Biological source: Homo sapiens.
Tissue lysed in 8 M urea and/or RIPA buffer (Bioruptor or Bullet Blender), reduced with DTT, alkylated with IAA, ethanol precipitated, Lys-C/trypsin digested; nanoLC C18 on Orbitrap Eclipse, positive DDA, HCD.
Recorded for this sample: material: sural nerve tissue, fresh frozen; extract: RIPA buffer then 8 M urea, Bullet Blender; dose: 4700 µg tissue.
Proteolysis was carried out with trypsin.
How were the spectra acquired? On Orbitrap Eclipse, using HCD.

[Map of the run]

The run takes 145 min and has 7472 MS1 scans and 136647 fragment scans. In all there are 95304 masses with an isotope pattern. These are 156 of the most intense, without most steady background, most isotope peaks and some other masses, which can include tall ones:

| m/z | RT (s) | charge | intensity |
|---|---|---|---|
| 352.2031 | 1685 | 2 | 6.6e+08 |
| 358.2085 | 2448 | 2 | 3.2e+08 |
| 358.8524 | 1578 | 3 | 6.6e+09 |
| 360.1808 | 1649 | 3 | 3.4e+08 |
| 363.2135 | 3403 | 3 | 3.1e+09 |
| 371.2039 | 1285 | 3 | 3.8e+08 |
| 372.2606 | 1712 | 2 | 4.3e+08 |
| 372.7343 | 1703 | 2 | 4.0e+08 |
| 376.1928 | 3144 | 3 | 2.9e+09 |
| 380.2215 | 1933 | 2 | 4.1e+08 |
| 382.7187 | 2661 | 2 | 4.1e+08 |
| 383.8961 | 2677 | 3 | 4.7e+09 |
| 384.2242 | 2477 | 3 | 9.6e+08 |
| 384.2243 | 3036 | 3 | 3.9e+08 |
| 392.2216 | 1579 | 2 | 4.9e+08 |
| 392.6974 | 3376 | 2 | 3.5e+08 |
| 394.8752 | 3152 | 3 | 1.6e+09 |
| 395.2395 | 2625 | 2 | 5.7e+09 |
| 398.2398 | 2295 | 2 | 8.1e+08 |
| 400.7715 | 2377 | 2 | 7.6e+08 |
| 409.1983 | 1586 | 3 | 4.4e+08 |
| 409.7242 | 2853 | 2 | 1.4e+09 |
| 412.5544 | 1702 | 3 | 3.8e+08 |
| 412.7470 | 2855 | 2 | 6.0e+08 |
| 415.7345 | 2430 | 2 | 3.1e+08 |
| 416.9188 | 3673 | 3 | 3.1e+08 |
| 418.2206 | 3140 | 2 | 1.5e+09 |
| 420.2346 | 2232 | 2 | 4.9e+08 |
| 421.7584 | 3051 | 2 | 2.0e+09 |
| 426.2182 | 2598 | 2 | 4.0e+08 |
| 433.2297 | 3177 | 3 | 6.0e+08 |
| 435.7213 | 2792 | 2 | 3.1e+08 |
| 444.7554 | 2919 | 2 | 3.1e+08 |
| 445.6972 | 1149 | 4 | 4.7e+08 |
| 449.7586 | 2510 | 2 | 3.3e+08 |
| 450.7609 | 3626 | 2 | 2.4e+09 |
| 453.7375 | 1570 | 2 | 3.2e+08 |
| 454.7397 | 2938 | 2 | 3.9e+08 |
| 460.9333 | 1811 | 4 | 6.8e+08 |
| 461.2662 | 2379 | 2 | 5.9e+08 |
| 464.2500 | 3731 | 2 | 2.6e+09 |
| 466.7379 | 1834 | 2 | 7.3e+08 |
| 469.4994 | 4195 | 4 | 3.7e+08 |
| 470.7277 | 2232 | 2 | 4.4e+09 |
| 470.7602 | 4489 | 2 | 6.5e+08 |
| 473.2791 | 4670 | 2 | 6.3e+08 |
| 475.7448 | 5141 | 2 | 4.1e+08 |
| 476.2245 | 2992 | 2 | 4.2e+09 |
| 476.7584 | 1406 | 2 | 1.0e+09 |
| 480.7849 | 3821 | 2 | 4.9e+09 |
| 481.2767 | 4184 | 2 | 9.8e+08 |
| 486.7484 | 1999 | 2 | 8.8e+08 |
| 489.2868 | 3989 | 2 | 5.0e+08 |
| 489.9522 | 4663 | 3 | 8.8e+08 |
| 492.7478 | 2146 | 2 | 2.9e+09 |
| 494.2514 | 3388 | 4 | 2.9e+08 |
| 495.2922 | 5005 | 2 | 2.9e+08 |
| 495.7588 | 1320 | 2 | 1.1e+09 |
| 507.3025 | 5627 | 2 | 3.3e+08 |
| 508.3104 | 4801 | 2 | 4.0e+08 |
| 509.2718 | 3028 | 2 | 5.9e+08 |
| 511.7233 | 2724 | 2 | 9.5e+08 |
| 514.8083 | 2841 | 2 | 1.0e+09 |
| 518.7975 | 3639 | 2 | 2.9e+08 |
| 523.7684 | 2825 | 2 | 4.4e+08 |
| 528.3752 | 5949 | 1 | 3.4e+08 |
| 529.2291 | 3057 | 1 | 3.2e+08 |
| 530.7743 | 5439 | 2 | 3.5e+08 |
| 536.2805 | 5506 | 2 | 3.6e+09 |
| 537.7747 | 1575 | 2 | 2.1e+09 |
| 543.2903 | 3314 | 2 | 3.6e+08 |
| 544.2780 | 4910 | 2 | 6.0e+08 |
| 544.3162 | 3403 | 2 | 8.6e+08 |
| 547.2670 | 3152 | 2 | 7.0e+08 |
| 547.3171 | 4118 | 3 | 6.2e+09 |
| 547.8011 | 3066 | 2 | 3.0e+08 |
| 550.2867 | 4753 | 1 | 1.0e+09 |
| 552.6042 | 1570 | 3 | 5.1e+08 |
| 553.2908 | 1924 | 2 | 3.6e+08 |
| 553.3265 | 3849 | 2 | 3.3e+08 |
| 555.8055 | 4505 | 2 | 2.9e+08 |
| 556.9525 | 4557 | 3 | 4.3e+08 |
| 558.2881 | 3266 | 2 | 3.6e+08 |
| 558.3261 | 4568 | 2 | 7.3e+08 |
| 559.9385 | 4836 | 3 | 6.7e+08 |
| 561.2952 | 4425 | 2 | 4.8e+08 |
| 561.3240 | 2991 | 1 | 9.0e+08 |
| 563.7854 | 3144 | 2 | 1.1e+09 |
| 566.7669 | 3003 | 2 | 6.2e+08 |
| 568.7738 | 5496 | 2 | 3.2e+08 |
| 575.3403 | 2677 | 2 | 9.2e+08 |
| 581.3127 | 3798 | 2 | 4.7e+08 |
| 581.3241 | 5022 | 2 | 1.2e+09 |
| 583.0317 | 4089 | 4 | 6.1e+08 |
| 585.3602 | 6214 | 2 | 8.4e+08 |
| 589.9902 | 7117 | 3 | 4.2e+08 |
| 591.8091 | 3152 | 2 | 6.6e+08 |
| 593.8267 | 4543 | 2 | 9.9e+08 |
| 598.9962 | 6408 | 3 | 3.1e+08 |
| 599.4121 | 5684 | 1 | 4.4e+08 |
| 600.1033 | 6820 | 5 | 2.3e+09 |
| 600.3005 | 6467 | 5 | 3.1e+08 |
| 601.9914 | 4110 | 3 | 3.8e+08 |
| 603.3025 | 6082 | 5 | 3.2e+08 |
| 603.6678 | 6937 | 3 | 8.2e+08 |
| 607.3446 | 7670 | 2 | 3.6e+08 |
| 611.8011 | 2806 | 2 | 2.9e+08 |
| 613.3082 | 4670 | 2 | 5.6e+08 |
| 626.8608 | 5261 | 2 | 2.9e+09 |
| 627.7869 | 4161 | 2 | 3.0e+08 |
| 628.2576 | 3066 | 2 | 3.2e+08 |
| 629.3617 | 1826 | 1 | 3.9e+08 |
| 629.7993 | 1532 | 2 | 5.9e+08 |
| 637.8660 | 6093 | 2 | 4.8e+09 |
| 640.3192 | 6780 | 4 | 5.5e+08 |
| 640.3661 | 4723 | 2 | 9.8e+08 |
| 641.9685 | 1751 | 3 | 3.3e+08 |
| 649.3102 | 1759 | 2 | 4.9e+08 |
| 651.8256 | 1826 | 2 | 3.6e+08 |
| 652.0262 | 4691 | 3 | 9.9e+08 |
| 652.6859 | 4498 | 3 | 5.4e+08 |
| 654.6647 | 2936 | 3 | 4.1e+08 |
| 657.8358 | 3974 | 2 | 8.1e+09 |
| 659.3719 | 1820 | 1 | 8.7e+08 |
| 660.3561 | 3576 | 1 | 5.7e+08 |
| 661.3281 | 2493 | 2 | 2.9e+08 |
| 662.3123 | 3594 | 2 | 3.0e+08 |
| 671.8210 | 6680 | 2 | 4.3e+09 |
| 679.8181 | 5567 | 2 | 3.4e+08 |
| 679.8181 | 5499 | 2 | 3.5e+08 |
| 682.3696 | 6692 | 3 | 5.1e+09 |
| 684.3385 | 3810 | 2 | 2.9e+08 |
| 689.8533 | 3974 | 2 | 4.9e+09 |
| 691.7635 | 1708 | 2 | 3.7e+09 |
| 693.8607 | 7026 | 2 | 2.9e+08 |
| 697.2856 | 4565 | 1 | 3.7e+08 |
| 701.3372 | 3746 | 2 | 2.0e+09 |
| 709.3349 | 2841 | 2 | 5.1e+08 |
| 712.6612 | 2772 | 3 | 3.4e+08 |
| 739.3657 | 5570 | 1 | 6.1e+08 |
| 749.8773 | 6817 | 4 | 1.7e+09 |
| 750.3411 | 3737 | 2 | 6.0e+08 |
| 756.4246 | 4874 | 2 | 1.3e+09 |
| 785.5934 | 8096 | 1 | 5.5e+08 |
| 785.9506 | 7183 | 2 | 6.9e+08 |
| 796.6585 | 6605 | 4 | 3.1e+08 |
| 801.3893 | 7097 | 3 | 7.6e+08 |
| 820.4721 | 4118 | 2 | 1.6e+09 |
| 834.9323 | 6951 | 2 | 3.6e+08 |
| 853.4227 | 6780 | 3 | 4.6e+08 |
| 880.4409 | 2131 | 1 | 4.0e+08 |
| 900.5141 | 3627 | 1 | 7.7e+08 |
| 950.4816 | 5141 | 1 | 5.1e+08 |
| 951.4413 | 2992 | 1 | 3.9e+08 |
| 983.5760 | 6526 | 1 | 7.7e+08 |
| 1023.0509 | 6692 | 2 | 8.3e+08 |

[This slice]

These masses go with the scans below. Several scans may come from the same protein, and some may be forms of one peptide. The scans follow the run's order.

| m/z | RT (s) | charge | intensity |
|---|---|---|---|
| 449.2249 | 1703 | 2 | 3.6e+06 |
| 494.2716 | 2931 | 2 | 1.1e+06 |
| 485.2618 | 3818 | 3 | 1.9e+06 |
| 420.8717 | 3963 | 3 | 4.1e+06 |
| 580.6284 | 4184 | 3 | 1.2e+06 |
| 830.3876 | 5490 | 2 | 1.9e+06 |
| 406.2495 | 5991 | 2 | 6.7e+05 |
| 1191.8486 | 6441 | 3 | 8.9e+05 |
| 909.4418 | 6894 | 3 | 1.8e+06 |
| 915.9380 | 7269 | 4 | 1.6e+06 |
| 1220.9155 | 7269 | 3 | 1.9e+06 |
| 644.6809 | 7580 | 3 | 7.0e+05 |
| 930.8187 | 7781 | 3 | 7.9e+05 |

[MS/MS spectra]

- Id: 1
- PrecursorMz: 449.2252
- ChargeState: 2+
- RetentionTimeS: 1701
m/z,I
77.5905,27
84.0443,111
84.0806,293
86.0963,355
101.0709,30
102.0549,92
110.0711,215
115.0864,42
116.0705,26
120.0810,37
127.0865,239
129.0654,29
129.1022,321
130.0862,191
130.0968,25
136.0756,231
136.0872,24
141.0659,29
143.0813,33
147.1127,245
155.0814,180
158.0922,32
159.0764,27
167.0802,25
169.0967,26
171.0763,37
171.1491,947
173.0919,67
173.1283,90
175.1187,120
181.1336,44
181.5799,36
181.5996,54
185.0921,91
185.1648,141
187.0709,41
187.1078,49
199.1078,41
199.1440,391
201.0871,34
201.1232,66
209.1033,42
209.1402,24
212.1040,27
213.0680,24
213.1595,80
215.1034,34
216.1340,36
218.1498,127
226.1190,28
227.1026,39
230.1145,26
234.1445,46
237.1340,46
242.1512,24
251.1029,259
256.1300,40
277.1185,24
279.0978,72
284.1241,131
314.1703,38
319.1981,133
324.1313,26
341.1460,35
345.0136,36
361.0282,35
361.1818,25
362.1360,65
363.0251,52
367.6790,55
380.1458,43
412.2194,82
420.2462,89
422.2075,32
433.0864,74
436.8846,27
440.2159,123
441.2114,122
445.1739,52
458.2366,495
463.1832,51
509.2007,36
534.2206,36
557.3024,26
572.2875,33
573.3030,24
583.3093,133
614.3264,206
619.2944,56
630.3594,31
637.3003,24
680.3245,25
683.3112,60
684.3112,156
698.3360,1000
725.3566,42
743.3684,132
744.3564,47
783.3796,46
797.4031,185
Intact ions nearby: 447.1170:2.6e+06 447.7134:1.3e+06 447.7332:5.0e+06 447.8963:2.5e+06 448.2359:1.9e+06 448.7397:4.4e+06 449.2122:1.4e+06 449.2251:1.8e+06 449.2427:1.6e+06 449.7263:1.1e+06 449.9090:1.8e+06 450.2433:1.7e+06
Ion assignments: 175.12 y1; 361.18 y3; 458.24 y4; 557.30 y5; 614.33 y6; 743.37 y7; 155.08 b2; 284.12 b3; 341.15 b4; 440.22 b5; 158.09 y1-NH3; 441.21 y4-NH3; 725.36 y7-H2O; 422.21 b5-H2O; 127.09 a2; 256.13 a3; 412.22 a5; 84.04 Imm-E-H2O; 102.05 Imm-E
ID: GPEGVPGER (near certain, 99%)
From: Collagen alpha-1(XXVIII) chain (COL28A1, Q2UY09)
Another precursor seems to contribute: VVDYTTAK, 2+, precursor 448.74. Ions: 147.11 y1; 199.14 b2; 218.15 y2; 314.17 b3; 319.20 y3; 420.25 y4; 583.31 y5; 698.34 y6; 797.40 y7

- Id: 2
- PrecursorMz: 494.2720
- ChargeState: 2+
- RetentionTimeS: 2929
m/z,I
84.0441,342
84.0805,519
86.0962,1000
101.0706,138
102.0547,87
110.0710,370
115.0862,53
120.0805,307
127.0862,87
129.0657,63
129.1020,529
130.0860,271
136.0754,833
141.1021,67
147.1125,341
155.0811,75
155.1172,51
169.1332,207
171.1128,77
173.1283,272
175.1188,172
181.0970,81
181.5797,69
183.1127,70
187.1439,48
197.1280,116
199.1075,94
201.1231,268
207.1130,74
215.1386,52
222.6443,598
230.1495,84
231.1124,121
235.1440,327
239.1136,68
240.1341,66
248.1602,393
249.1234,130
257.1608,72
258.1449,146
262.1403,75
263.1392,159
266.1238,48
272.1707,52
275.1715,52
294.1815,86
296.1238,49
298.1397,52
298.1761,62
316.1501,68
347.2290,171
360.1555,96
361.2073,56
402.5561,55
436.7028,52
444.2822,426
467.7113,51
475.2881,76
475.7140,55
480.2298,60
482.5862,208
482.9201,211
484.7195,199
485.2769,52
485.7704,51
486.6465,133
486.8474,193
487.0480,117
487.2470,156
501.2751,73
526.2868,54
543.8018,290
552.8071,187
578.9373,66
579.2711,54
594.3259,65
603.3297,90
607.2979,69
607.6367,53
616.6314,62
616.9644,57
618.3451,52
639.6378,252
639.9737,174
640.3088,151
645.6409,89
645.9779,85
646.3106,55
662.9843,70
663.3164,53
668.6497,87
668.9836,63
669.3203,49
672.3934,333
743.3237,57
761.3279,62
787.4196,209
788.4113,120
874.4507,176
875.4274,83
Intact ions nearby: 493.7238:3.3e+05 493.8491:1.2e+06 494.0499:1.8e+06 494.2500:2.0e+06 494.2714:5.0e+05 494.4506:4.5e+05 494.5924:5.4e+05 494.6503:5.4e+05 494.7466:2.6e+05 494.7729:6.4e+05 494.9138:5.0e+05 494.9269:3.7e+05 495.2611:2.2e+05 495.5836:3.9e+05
Ion assignments: 147.11 y1; 262.14 y2; 361.21 y3; 672.39 y6; 787.42 y7; 874.45 y8; 201.12 b2; 316.15 b3; 129.10 y1-H2O; 130.09 y1-NH3; 183.11 b2-H2O; 298.14 b3-H2O; 173.13 a2; 526.29 int PTLVD; 84.08 Imm-K-NH3; 86.10 Imm-L/I
ID: LSDPTLVDK (near certain, 99%)
From: Collagen alpha-1(XXVIII) chain (COL28A1, Q2UY09)

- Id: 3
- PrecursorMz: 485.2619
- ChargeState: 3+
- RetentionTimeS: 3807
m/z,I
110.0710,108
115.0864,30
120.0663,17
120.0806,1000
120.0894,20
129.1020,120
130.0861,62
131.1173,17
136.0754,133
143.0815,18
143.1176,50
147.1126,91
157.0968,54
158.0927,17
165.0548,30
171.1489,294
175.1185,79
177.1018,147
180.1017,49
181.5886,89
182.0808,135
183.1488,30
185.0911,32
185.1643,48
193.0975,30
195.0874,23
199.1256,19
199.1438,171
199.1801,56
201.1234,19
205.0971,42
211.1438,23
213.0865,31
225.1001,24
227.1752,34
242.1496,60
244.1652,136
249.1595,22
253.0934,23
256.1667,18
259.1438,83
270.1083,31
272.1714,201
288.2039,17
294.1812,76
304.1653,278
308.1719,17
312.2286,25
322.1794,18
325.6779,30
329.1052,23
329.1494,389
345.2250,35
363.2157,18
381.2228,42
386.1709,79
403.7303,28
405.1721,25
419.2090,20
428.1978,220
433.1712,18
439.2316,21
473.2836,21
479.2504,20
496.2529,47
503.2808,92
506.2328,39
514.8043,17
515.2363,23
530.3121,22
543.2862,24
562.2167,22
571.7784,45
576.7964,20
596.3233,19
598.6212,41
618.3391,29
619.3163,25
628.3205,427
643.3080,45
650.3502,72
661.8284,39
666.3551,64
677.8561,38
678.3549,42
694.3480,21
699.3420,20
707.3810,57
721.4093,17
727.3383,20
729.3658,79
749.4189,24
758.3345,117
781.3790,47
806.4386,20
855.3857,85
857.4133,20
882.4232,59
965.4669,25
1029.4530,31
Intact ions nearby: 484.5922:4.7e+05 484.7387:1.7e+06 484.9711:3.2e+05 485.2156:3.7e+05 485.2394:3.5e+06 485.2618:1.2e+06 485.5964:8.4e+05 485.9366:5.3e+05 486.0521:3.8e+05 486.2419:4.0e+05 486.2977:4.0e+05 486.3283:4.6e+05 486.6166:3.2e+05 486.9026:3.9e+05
Ion assignments: 147.11 y1; 244.17 y2; 381.22 y3; 496.25 y4; 666.36 y6; 781.38 y7; 882.42 y8; 1029.45 y9; 515.24 y9²⁺; 571.78 y10²⁺; 628.32 y11²⁺; 677.86 y12²⁺; 199.14 b2; 312.23 b3; 129.10 y1-H2O; 130.09 y1-NH3; 363.22 y3-H2O; 965.47 y9-CH4SO; 506.23 y9-H2O²⁺; 596.32 y11-CH4SO²⁺; 619.32 y11-H2O²⁺; 171.15 a2; 110.07 Imm-H; 678.35 y12²⁺ iso1
ID: VVLLM(ox)TDGIDHPK (near certain, 99%)
From: Collagen alpha-1(XXVIII) chain (COL28A1, Q2UY09)

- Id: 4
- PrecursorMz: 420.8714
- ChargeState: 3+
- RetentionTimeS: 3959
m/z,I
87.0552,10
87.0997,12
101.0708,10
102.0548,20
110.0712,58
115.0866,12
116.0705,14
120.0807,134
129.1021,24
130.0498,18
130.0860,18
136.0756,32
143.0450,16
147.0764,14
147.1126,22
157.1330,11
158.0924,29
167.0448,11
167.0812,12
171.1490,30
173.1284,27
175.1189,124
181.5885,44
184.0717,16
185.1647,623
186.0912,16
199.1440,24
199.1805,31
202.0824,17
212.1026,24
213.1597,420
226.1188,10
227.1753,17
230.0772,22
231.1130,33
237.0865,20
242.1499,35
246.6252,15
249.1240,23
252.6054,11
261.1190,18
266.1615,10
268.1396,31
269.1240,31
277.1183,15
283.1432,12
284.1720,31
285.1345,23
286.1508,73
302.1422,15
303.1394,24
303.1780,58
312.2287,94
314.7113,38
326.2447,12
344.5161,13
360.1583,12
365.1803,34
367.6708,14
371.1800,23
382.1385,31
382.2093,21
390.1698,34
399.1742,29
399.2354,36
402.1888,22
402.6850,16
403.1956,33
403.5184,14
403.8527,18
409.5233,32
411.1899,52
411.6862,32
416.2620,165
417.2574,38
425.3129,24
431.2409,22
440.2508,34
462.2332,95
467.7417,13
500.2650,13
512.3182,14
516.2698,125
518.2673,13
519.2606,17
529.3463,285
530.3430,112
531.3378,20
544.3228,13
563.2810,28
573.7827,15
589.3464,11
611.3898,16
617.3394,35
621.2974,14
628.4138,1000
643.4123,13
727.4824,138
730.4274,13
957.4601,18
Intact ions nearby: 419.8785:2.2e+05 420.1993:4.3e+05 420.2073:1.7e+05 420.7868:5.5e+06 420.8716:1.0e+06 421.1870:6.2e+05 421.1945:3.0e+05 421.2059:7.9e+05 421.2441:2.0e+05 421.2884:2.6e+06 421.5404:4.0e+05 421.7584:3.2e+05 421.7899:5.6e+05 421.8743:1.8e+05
Ion assignments: 147.11 y1; 284.17 y2; 431.24 y3; 544.32 y4; 467.74 y7²⁺; 516.27 y8²⁺; 344.52 y8³⁺; 573.78 y9²⁺; 230.08 b2; 129.10 y1-H2O; 130.09 y1-NH3; 266.16 y2-H2O; 87.06 a1; 202.08 a2; 102.05 Imm-E; 110.07 Imm-H; 120.08 Imm-F
ID: NDPNFEIFHK (very likely, 90%)
From: Collagen alpha-1(XXVIII) chain (COL28A1, Q2UY09)

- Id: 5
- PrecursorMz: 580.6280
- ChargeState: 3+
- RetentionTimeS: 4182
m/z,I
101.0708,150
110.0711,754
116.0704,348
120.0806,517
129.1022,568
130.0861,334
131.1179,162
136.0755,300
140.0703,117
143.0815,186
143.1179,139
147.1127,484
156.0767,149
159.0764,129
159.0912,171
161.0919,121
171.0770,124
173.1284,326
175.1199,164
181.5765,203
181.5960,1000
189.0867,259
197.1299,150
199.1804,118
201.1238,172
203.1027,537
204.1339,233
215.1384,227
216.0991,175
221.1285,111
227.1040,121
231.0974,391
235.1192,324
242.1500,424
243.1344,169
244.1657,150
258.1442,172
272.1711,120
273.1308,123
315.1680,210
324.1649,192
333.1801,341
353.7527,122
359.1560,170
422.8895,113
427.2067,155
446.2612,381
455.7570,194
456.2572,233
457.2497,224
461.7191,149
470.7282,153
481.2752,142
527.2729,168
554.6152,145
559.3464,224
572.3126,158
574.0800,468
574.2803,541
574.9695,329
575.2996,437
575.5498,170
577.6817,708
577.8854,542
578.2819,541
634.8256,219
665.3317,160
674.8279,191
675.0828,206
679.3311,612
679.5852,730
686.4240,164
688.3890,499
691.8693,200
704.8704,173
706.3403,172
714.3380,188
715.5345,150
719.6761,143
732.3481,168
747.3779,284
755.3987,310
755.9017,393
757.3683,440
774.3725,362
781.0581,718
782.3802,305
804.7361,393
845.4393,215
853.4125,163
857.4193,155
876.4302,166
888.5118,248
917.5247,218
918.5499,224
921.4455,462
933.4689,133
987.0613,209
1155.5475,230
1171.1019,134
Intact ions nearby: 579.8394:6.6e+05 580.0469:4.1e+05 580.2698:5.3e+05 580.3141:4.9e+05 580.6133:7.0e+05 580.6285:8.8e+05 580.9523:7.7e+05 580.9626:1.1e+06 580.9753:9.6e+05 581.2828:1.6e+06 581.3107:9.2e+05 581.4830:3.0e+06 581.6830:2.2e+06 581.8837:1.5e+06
Ion assignments: 175.12 y1; 457.25 y4; 774.37 y7; 921.45 y8; 1155.55 y10; 578.28 y10²⁺; 634.83 y11²⁺; 755.40 y13²⁺; 231.10 b2; 359.16 b3; 527.27 b9²⁺; 203.10 a2; 101.07 Imm-Q; 110.07 Imm-H; 120.08 Imm-F; 755.90 y13²⁺ iso1
ID: TEQILPHFSTEGPQR (very likely, 90%)
From: Quinone oxidoreductase PIG3 (TP53I3, Q53FA7)

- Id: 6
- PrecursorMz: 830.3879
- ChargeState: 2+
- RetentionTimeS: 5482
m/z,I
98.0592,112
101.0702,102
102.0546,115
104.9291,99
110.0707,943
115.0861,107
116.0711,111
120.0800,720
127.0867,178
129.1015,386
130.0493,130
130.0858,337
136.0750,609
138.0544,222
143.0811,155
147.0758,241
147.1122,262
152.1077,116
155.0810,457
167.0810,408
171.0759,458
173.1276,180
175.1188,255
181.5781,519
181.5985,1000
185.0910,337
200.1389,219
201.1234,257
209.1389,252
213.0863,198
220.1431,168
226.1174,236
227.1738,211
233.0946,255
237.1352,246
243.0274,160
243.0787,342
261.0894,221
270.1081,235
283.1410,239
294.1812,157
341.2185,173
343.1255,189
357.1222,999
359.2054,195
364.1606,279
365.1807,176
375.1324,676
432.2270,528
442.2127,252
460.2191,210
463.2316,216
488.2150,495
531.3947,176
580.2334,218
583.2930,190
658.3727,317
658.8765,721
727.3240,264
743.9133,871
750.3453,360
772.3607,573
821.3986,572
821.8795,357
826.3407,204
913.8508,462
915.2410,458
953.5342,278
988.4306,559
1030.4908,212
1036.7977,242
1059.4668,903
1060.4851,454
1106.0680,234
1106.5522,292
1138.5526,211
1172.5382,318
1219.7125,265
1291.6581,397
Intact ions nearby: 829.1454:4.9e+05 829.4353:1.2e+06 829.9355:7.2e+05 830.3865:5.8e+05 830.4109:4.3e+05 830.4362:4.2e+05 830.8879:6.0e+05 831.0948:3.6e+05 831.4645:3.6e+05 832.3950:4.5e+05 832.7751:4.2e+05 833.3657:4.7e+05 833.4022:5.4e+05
Ion assignments: 147.08 y1; 772.36 y6; 988.43 y8; 1059.47 y9; 1172.54 y10; 261.09 b2; 375.13 b3; 488.22 b4; 130.05 y1-NH3; 243.08 b2-H2O; 357.12 b3-H2O; 583.29 b5-H2O; 102.05 a1; 233.09 a2; 460.22 a4; 821.88 parent-NH3²⁺; 341.22 int NLI; 364.16 int PEH; 463.23 int PEHV; 101.07 Imm-Q; 110.07 Imm-H; 136.08 Imm-Y
ID: EMNLIATDPEHVYQ (near certain, 99%)
From: Collagen alpha-1(XXVIII) chain (COL28A1, Q2UY09)

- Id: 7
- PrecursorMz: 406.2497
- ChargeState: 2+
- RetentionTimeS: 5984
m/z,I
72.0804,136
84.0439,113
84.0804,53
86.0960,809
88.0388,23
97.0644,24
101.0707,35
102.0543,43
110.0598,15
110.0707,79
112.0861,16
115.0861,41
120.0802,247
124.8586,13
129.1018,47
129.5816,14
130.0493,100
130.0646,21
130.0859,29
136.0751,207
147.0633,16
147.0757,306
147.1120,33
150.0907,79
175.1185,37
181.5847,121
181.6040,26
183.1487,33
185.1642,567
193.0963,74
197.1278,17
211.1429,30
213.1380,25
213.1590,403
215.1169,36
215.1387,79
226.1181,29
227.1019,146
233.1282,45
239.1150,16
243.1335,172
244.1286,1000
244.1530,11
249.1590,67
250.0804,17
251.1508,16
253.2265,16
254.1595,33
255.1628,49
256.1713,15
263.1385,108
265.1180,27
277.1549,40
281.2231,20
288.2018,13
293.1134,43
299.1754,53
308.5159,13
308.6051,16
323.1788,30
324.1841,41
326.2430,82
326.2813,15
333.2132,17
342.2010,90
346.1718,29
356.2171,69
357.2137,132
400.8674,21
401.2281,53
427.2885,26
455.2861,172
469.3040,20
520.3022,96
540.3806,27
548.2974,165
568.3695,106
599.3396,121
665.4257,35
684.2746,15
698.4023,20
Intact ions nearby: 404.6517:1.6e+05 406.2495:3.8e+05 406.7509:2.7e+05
Ion assignments: 147.08 y1; 244.13 y2; 357.21 y3; 599.34 y5; 698.40 y6; 213.16 b2; 326.24 b3; 455.29 b4; 568.37 b5; 665.43 b6; 130.05 y1-NH3; 226.12 y2-H2O; 227.10 y2-NH3; 185.16 a2; 427.29 a4; 183.15 int LP-CO; 211.14 int LP; 215.14 int LE-CO; 243.13 int LE; 342.20 int VLE; 356.22 int LEL; 72.08 Imm-V; 84.04 Imm-E-H2O; 86.10 Imm-L/I; 101.07 Imm-Q; 102.05 Imm-E
ID: IVLELPQ (near certain, 99%)
From: Quinone oxidoreductase PIG3 (TP53I3, Q53FA7)

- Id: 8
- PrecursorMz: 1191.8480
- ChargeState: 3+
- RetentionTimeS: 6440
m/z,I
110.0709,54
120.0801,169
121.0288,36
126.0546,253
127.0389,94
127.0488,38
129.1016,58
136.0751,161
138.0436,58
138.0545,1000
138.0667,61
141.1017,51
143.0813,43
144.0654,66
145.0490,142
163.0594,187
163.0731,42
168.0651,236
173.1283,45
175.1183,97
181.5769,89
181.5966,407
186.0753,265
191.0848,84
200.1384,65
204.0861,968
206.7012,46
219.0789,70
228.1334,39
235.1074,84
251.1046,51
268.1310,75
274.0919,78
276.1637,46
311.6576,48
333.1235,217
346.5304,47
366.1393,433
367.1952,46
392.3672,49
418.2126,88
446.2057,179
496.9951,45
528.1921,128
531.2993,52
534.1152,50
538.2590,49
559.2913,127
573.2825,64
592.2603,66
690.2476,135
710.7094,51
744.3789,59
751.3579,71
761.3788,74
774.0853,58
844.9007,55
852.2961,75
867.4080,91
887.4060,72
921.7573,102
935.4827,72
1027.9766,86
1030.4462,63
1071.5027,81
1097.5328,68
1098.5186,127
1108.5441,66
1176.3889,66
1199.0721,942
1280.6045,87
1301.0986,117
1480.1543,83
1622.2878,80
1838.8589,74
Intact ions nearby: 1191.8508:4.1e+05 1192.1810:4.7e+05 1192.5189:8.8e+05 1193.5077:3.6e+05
Ion assignments: 175.12 y1; 276.16 y2; 573.28 y10²⁺; 219.08 b2; 333.12 b3; 446.21 b4; 559.29 b5; 744.38 b7; 191.08 a2; 418.21 a4; 531.30 a5; 138.05 HexNAc fragment; 144.07 HexNAc fragment; 168.07 HexNAc-2H2O; 186.08 HexNAc-H2O; 204.09 HexNAc; 366.14 HexHexNAc; 528.19 Hex2HexNAc; 867.41 Y2³⁺; 1097.53 Y0²⁺; 1199.07 Y1²⁺; 200.14 int NL-CO; 228.13 int NL; 235.11 int FS; 251.10 int SY; 120.08 Imm-F; 136.08 Imm-Y
ID: SMNLIGQGTFSYYAISN(HexNAc2Hex6)ATR via the M+1 peak (very likely, 90%)
From: Collagen alpha-1(XXVIII) chain (COL28A1, Q2UY09)

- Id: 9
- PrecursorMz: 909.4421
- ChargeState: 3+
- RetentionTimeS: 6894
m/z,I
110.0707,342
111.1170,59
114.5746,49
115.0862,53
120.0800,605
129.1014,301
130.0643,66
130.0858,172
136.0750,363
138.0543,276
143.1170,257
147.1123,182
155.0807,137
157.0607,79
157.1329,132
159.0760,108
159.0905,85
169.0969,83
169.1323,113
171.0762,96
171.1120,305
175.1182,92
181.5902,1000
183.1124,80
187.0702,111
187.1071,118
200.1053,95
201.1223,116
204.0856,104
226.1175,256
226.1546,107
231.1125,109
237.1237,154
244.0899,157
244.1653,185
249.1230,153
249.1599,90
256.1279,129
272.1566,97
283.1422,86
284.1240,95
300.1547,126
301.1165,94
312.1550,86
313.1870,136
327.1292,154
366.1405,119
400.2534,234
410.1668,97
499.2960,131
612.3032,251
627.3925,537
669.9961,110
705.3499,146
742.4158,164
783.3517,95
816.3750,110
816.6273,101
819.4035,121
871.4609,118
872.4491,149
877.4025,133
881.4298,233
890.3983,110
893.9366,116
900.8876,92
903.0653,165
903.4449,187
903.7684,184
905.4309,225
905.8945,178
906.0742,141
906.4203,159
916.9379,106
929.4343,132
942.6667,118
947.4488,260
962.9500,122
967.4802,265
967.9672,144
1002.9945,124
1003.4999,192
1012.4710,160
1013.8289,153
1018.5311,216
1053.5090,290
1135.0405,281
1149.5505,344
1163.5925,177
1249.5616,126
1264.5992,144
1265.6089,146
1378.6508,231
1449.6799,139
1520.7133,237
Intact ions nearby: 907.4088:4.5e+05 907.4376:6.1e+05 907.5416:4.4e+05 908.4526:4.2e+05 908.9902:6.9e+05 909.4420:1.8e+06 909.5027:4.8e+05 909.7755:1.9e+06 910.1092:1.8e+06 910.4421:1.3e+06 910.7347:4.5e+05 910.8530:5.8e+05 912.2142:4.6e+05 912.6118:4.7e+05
Ion assignments: 147.11 y1; 400.25 y4; 627.39 y6; 742.42 y7; 871.46 y8; 1018.53 y9; 1149.55 y10; 1264.60 y11; 1378.65 y12; 1449.68 y13; 1520.71 y14; 881.43 y16²⁺; 916.94 y17²⁺; 967.48 y18²⁺; 1002.99 y19²⁺; 1053.51 y20²⁺; 1135.04 y21²⁺; 171.11 b2; 300.15 b3; 129.10 y1-H2O; 130.09 y1-NH3; 816.38 y15-NH3²⁺; 947.45 b10-H2O; 143.12 a2; 272.16 a3; 903.44 parent-H2O³⁺; 903.77 parent-NH3³⁺; 244.09 int GEG; 313.19 int ALQ; 120.08 Imm-F; 136.08 Imm-Y; 1003.50 y19²⁺ iso1; 1265.61 y11 iso1
ID: LGEGTYTATALQAANDMFEDARPGVK (near certain, 99%)
From: Collagen alpha-1(XXVIII) chain (COL28A1, Q2UY09)

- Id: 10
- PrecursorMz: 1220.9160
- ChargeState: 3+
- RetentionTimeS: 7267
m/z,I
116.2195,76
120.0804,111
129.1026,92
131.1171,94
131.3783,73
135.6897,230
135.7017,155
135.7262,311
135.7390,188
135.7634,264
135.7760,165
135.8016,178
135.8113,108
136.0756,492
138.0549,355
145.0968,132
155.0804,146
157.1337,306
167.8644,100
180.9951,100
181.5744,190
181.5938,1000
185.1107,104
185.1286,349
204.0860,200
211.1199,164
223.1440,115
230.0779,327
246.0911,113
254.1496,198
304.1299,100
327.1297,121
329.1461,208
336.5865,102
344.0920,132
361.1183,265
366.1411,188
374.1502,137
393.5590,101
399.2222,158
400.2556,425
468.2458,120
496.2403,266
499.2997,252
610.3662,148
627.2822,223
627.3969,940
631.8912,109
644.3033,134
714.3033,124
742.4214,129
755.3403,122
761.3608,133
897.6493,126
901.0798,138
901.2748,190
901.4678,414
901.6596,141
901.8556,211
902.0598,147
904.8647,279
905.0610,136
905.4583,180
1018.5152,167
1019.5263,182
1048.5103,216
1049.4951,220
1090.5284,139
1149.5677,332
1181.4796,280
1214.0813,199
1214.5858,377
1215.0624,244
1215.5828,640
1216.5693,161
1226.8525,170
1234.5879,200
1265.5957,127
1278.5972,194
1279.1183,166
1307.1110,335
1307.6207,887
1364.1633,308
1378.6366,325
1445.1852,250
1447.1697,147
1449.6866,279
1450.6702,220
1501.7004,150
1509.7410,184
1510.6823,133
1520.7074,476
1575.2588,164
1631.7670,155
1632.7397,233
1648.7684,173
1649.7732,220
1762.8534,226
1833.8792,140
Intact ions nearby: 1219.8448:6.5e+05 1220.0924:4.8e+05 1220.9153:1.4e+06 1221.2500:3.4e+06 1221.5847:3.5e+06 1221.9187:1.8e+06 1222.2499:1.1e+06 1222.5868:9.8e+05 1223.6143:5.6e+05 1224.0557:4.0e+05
Compared with scan 9, this peptide measures about 934.42 Da heavier. Recurring here: that scan's y4, y6, y7, y9, y10, y12, y13 and y14. Shifted by that mass: scan 9's b3 to 1234.59 (b11 here).
Ion assignments: 400.26 y4; 627.40 y6; 742.42 y7; 1018.52 y9; 1149.57 y10; 1378.64 y12; 1449.69 y13; 1520.71 y14; 1648.77 y15; 1214.08 y23²⁺; 1278.60 y24²⁺; 1307.11 y25²⁺; 1445.19 y27²⁺; 1631.77 y30²⁺; 185.13 b2; 399.22 b4; 644.30 b6; 1048.51 b9; 1234.59 b11; 129.10 y1-H2O; 610.37 y6-NH3; 496.24 b5-NH3; 627.28 b6-NH3; 755.34 b7-NH3; 1216.57 b11-H2O; 157.13 a2; 254.15 int PGV; 329.15 int VDN; 361.12 int DNM; 374.15 int NMQ; 120.08 Imm-F; 136.08 Imm-Y; 1019.53 y9 iso1; 1214.59 y23²⁺ iso1; 1307.62 y25²⁺ iso1; 1649.77 y15 iso1
ID: LAVDNMQYLGEGTYTATALQAANDMFEDARPGVK (very likely, 90%)
From: Collagen alpha-1(XXVIII) chain (COL28A1, Q2UY09)

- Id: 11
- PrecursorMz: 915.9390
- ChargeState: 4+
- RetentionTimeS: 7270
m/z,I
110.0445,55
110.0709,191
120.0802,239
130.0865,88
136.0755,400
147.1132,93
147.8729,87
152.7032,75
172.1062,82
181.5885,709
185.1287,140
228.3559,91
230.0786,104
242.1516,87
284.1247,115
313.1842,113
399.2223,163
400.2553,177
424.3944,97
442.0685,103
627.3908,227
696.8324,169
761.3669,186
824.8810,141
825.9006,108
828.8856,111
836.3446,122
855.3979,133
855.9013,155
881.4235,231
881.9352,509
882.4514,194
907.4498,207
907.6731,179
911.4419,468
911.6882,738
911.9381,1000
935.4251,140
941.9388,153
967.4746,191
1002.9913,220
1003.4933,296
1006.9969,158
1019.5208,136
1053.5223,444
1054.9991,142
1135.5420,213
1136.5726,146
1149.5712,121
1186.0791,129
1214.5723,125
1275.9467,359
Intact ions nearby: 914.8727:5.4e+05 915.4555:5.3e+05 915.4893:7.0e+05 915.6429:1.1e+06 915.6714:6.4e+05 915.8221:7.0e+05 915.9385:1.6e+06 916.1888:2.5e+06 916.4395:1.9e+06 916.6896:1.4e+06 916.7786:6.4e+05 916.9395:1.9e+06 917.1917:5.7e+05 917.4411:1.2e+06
Same neutral mass as scan 10, in a different charge state and at about the same time. The peaks in common include scan 10's b2, b4, y4, y6 and y10.
Ion assignments: 147.11 y1; 400.26 y4; 627.39 y6; 1149.57 y10; 824.88 y15²⁺; 881.42 y16²⁺; 967.47 y18²⁺; 1002.99 y19²⁺; 1053.52 y20²⁺; 185.13 b2; 399.22 b4; 935.43 b8; 130.09 y1-NH3; 911.44 parent-H2O⁴⁺; 911.69 parent-NH3⁴⁺; 313.18 int ALQ; 120.08 Imm-F; 136.08 Imm-Y; 911.94 parent-NH3⁴⁺ iso1; 1003.49 y19²⁺ iso1
ID: LAVDNMQYLGEGTYTATALQAANDMFEDARPGVK (very likely, 90%)
From: Collagen alpha-1(XXVIII) chain (COL28A1, Q2UY09)

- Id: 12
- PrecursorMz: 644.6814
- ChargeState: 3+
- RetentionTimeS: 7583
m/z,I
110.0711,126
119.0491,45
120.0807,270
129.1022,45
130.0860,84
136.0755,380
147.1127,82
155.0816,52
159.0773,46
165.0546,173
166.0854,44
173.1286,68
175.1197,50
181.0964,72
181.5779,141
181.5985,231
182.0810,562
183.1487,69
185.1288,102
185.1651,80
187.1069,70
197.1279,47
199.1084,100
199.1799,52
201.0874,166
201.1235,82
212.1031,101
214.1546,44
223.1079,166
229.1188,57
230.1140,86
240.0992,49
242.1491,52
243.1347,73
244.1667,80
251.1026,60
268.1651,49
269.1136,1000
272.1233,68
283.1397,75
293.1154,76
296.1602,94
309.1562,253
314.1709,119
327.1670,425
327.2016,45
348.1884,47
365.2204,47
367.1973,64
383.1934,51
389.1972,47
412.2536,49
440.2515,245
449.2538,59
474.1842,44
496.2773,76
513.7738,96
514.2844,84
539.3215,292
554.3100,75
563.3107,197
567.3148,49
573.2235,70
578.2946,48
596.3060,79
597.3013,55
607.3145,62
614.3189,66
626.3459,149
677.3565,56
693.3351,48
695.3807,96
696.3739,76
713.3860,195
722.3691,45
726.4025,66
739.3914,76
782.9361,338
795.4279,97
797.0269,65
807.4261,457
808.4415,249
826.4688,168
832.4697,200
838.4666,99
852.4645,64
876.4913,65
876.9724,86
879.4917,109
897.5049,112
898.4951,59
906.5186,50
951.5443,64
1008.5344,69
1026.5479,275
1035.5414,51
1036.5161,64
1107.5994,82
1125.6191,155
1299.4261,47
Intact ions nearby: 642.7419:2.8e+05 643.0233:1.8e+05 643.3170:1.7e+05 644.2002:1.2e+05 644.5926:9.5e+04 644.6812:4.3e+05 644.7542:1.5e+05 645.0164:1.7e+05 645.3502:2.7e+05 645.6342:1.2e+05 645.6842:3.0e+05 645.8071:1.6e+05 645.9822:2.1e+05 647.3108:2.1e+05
Ion assignments: 182.08 y1; 269.11 y2; 807.43 y7; 1035.54 y9; 201.09 b2; 314.17 b3; 614.32 b6; 713.39 b7; 826.47 b8; 897.50 b9; 1026.55 b10; 1125.62 b11; 251.10 y2-H2O; 296.16 b3-H2O; 367.20 b4-H2O; 596.31 b6-H2O; 695.38 b7-H2O; 879.49 b9-H2O; 1008.53 b10-H2O; 1107.60 b11-H2O; 309.16 int PTQ-H2O; 327.17 int PTQ; 440.25 int PTQL; 539.32 int PTQLV; 136.08 Imm-Y
ID: EALAQTVLAEVPTQLVSY (near certain, 99%)
From: Copine-1 (CPNE1, Q99829)

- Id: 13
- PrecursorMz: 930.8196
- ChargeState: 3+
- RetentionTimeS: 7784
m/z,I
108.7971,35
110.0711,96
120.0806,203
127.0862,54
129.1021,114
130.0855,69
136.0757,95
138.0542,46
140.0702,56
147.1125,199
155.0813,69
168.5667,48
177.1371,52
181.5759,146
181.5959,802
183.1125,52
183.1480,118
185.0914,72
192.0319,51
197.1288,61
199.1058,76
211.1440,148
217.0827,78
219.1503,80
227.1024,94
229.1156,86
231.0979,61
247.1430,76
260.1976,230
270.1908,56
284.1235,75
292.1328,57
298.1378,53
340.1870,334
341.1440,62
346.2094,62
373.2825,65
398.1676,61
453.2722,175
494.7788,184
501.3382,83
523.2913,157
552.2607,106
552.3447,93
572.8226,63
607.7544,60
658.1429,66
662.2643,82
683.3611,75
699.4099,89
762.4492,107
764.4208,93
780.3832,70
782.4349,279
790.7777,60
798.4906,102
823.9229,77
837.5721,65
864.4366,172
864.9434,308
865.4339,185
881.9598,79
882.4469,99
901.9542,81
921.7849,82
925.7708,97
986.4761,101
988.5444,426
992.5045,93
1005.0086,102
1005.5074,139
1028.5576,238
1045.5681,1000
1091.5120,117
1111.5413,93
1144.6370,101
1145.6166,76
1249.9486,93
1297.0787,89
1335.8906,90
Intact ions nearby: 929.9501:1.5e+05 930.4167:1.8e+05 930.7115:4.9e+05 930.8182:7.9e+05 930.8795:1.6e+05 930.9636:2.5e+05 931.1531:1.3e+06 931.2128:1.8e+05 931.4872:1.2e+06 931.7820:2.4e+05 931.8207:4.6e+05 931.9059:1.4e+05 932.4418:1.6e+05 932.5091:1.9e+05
Ion assignments: 147.11 y1; 260.20 y2; 373.28 y3; 501.34 y4; 762.45 y6; 988.54 y8; 494.78 y8²⁺; 1045.57 y9; 523.29 y9²⁺; 1144.64 y10; 572.82 y10²⁺; 881.96 y16²⁺; 1005.01 y18²⁺; 231.10 b2; 683.36 b6; 782.43 b7; 1028.56 b9; 129.10 y1-H2O; 130.09 y1-NH3; 552.26 b5-H2O; 764.42 b7-H2O; 284.12 int GPE; 340.19 int PLE; 341.14 int PEN; 398.17 int GPEN; 453.27 int PLEL; 699.41 int PLELVF; 120.08 Imm-F; 1005.51 y18²⁺ iso1
ID: ETPLELVFVIDSSESVGPENFQIIK (near certain, 99%)
From: Collagen alpha-1(XXVIII) chain (COL28A1, Q2UY09)

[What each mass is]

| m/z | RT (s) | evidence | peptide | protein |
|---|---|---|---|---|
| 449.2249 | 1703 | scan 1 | GPEGVPGER | COL28A1 |
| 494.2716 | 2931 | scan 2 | LSDPTLVDK | COL28A1 |
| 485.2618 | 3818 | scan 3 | VVLLM(ox)TDGIDHPK | COL28A1 |
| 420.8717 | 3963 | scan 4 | NDPNFEIFHK | COL28A1 |
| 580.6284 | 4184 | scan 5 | TEQILPHFSTEGPQR | TP53I3 |
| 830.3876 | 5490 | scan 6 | EMNLIATDPEHVYQ | COL28A1 |
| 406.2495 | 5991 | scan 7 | IVLELPQ | TP53I3 |
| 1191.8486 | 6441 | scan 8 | SMNLIGQGTFSYYAISN(HexNAc2Hex6)ATR via the M+1 peak | COL28A1 |
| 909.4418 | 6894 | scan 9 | LGEGTYTATALQAANDMFEDARPGVK | COL28A1 |
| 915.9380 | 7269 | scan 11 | LAVDNMQYLGEGTYTATALQAANDMFEDARPGVK | COL28A1 |
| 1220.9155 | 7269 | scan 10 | LAVDNMQYLGEGTYTATALQAANDMFEDARPGVK | COL28A1 |
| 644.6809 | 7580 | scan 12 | EALAQTVLAEVPTQLVSY | CPNE1 |
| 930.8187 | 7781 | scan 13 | ETPLELVFVIDSSESVGPENFQIIK | COL28A1 |

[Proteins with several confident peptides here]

- Scans 1, 2, 3, 4, 6, 8, 9, 10, 11 and 13: 9 peptides of Collagen alpha-1(XXVIII) chain (COL28A1, Q2UY09). These scans cover residues 123-142, 155-167, 214-222, 392-400, 794-818, 863-896 and 938-961 of its 1125 residues.
- Scans 5 and 7: 2 peptides of Quinone oxidoreductase PIG3 (TP53I3, Q53FA7). These scans cover residues 282-296 and 326-332 of its 332 residues.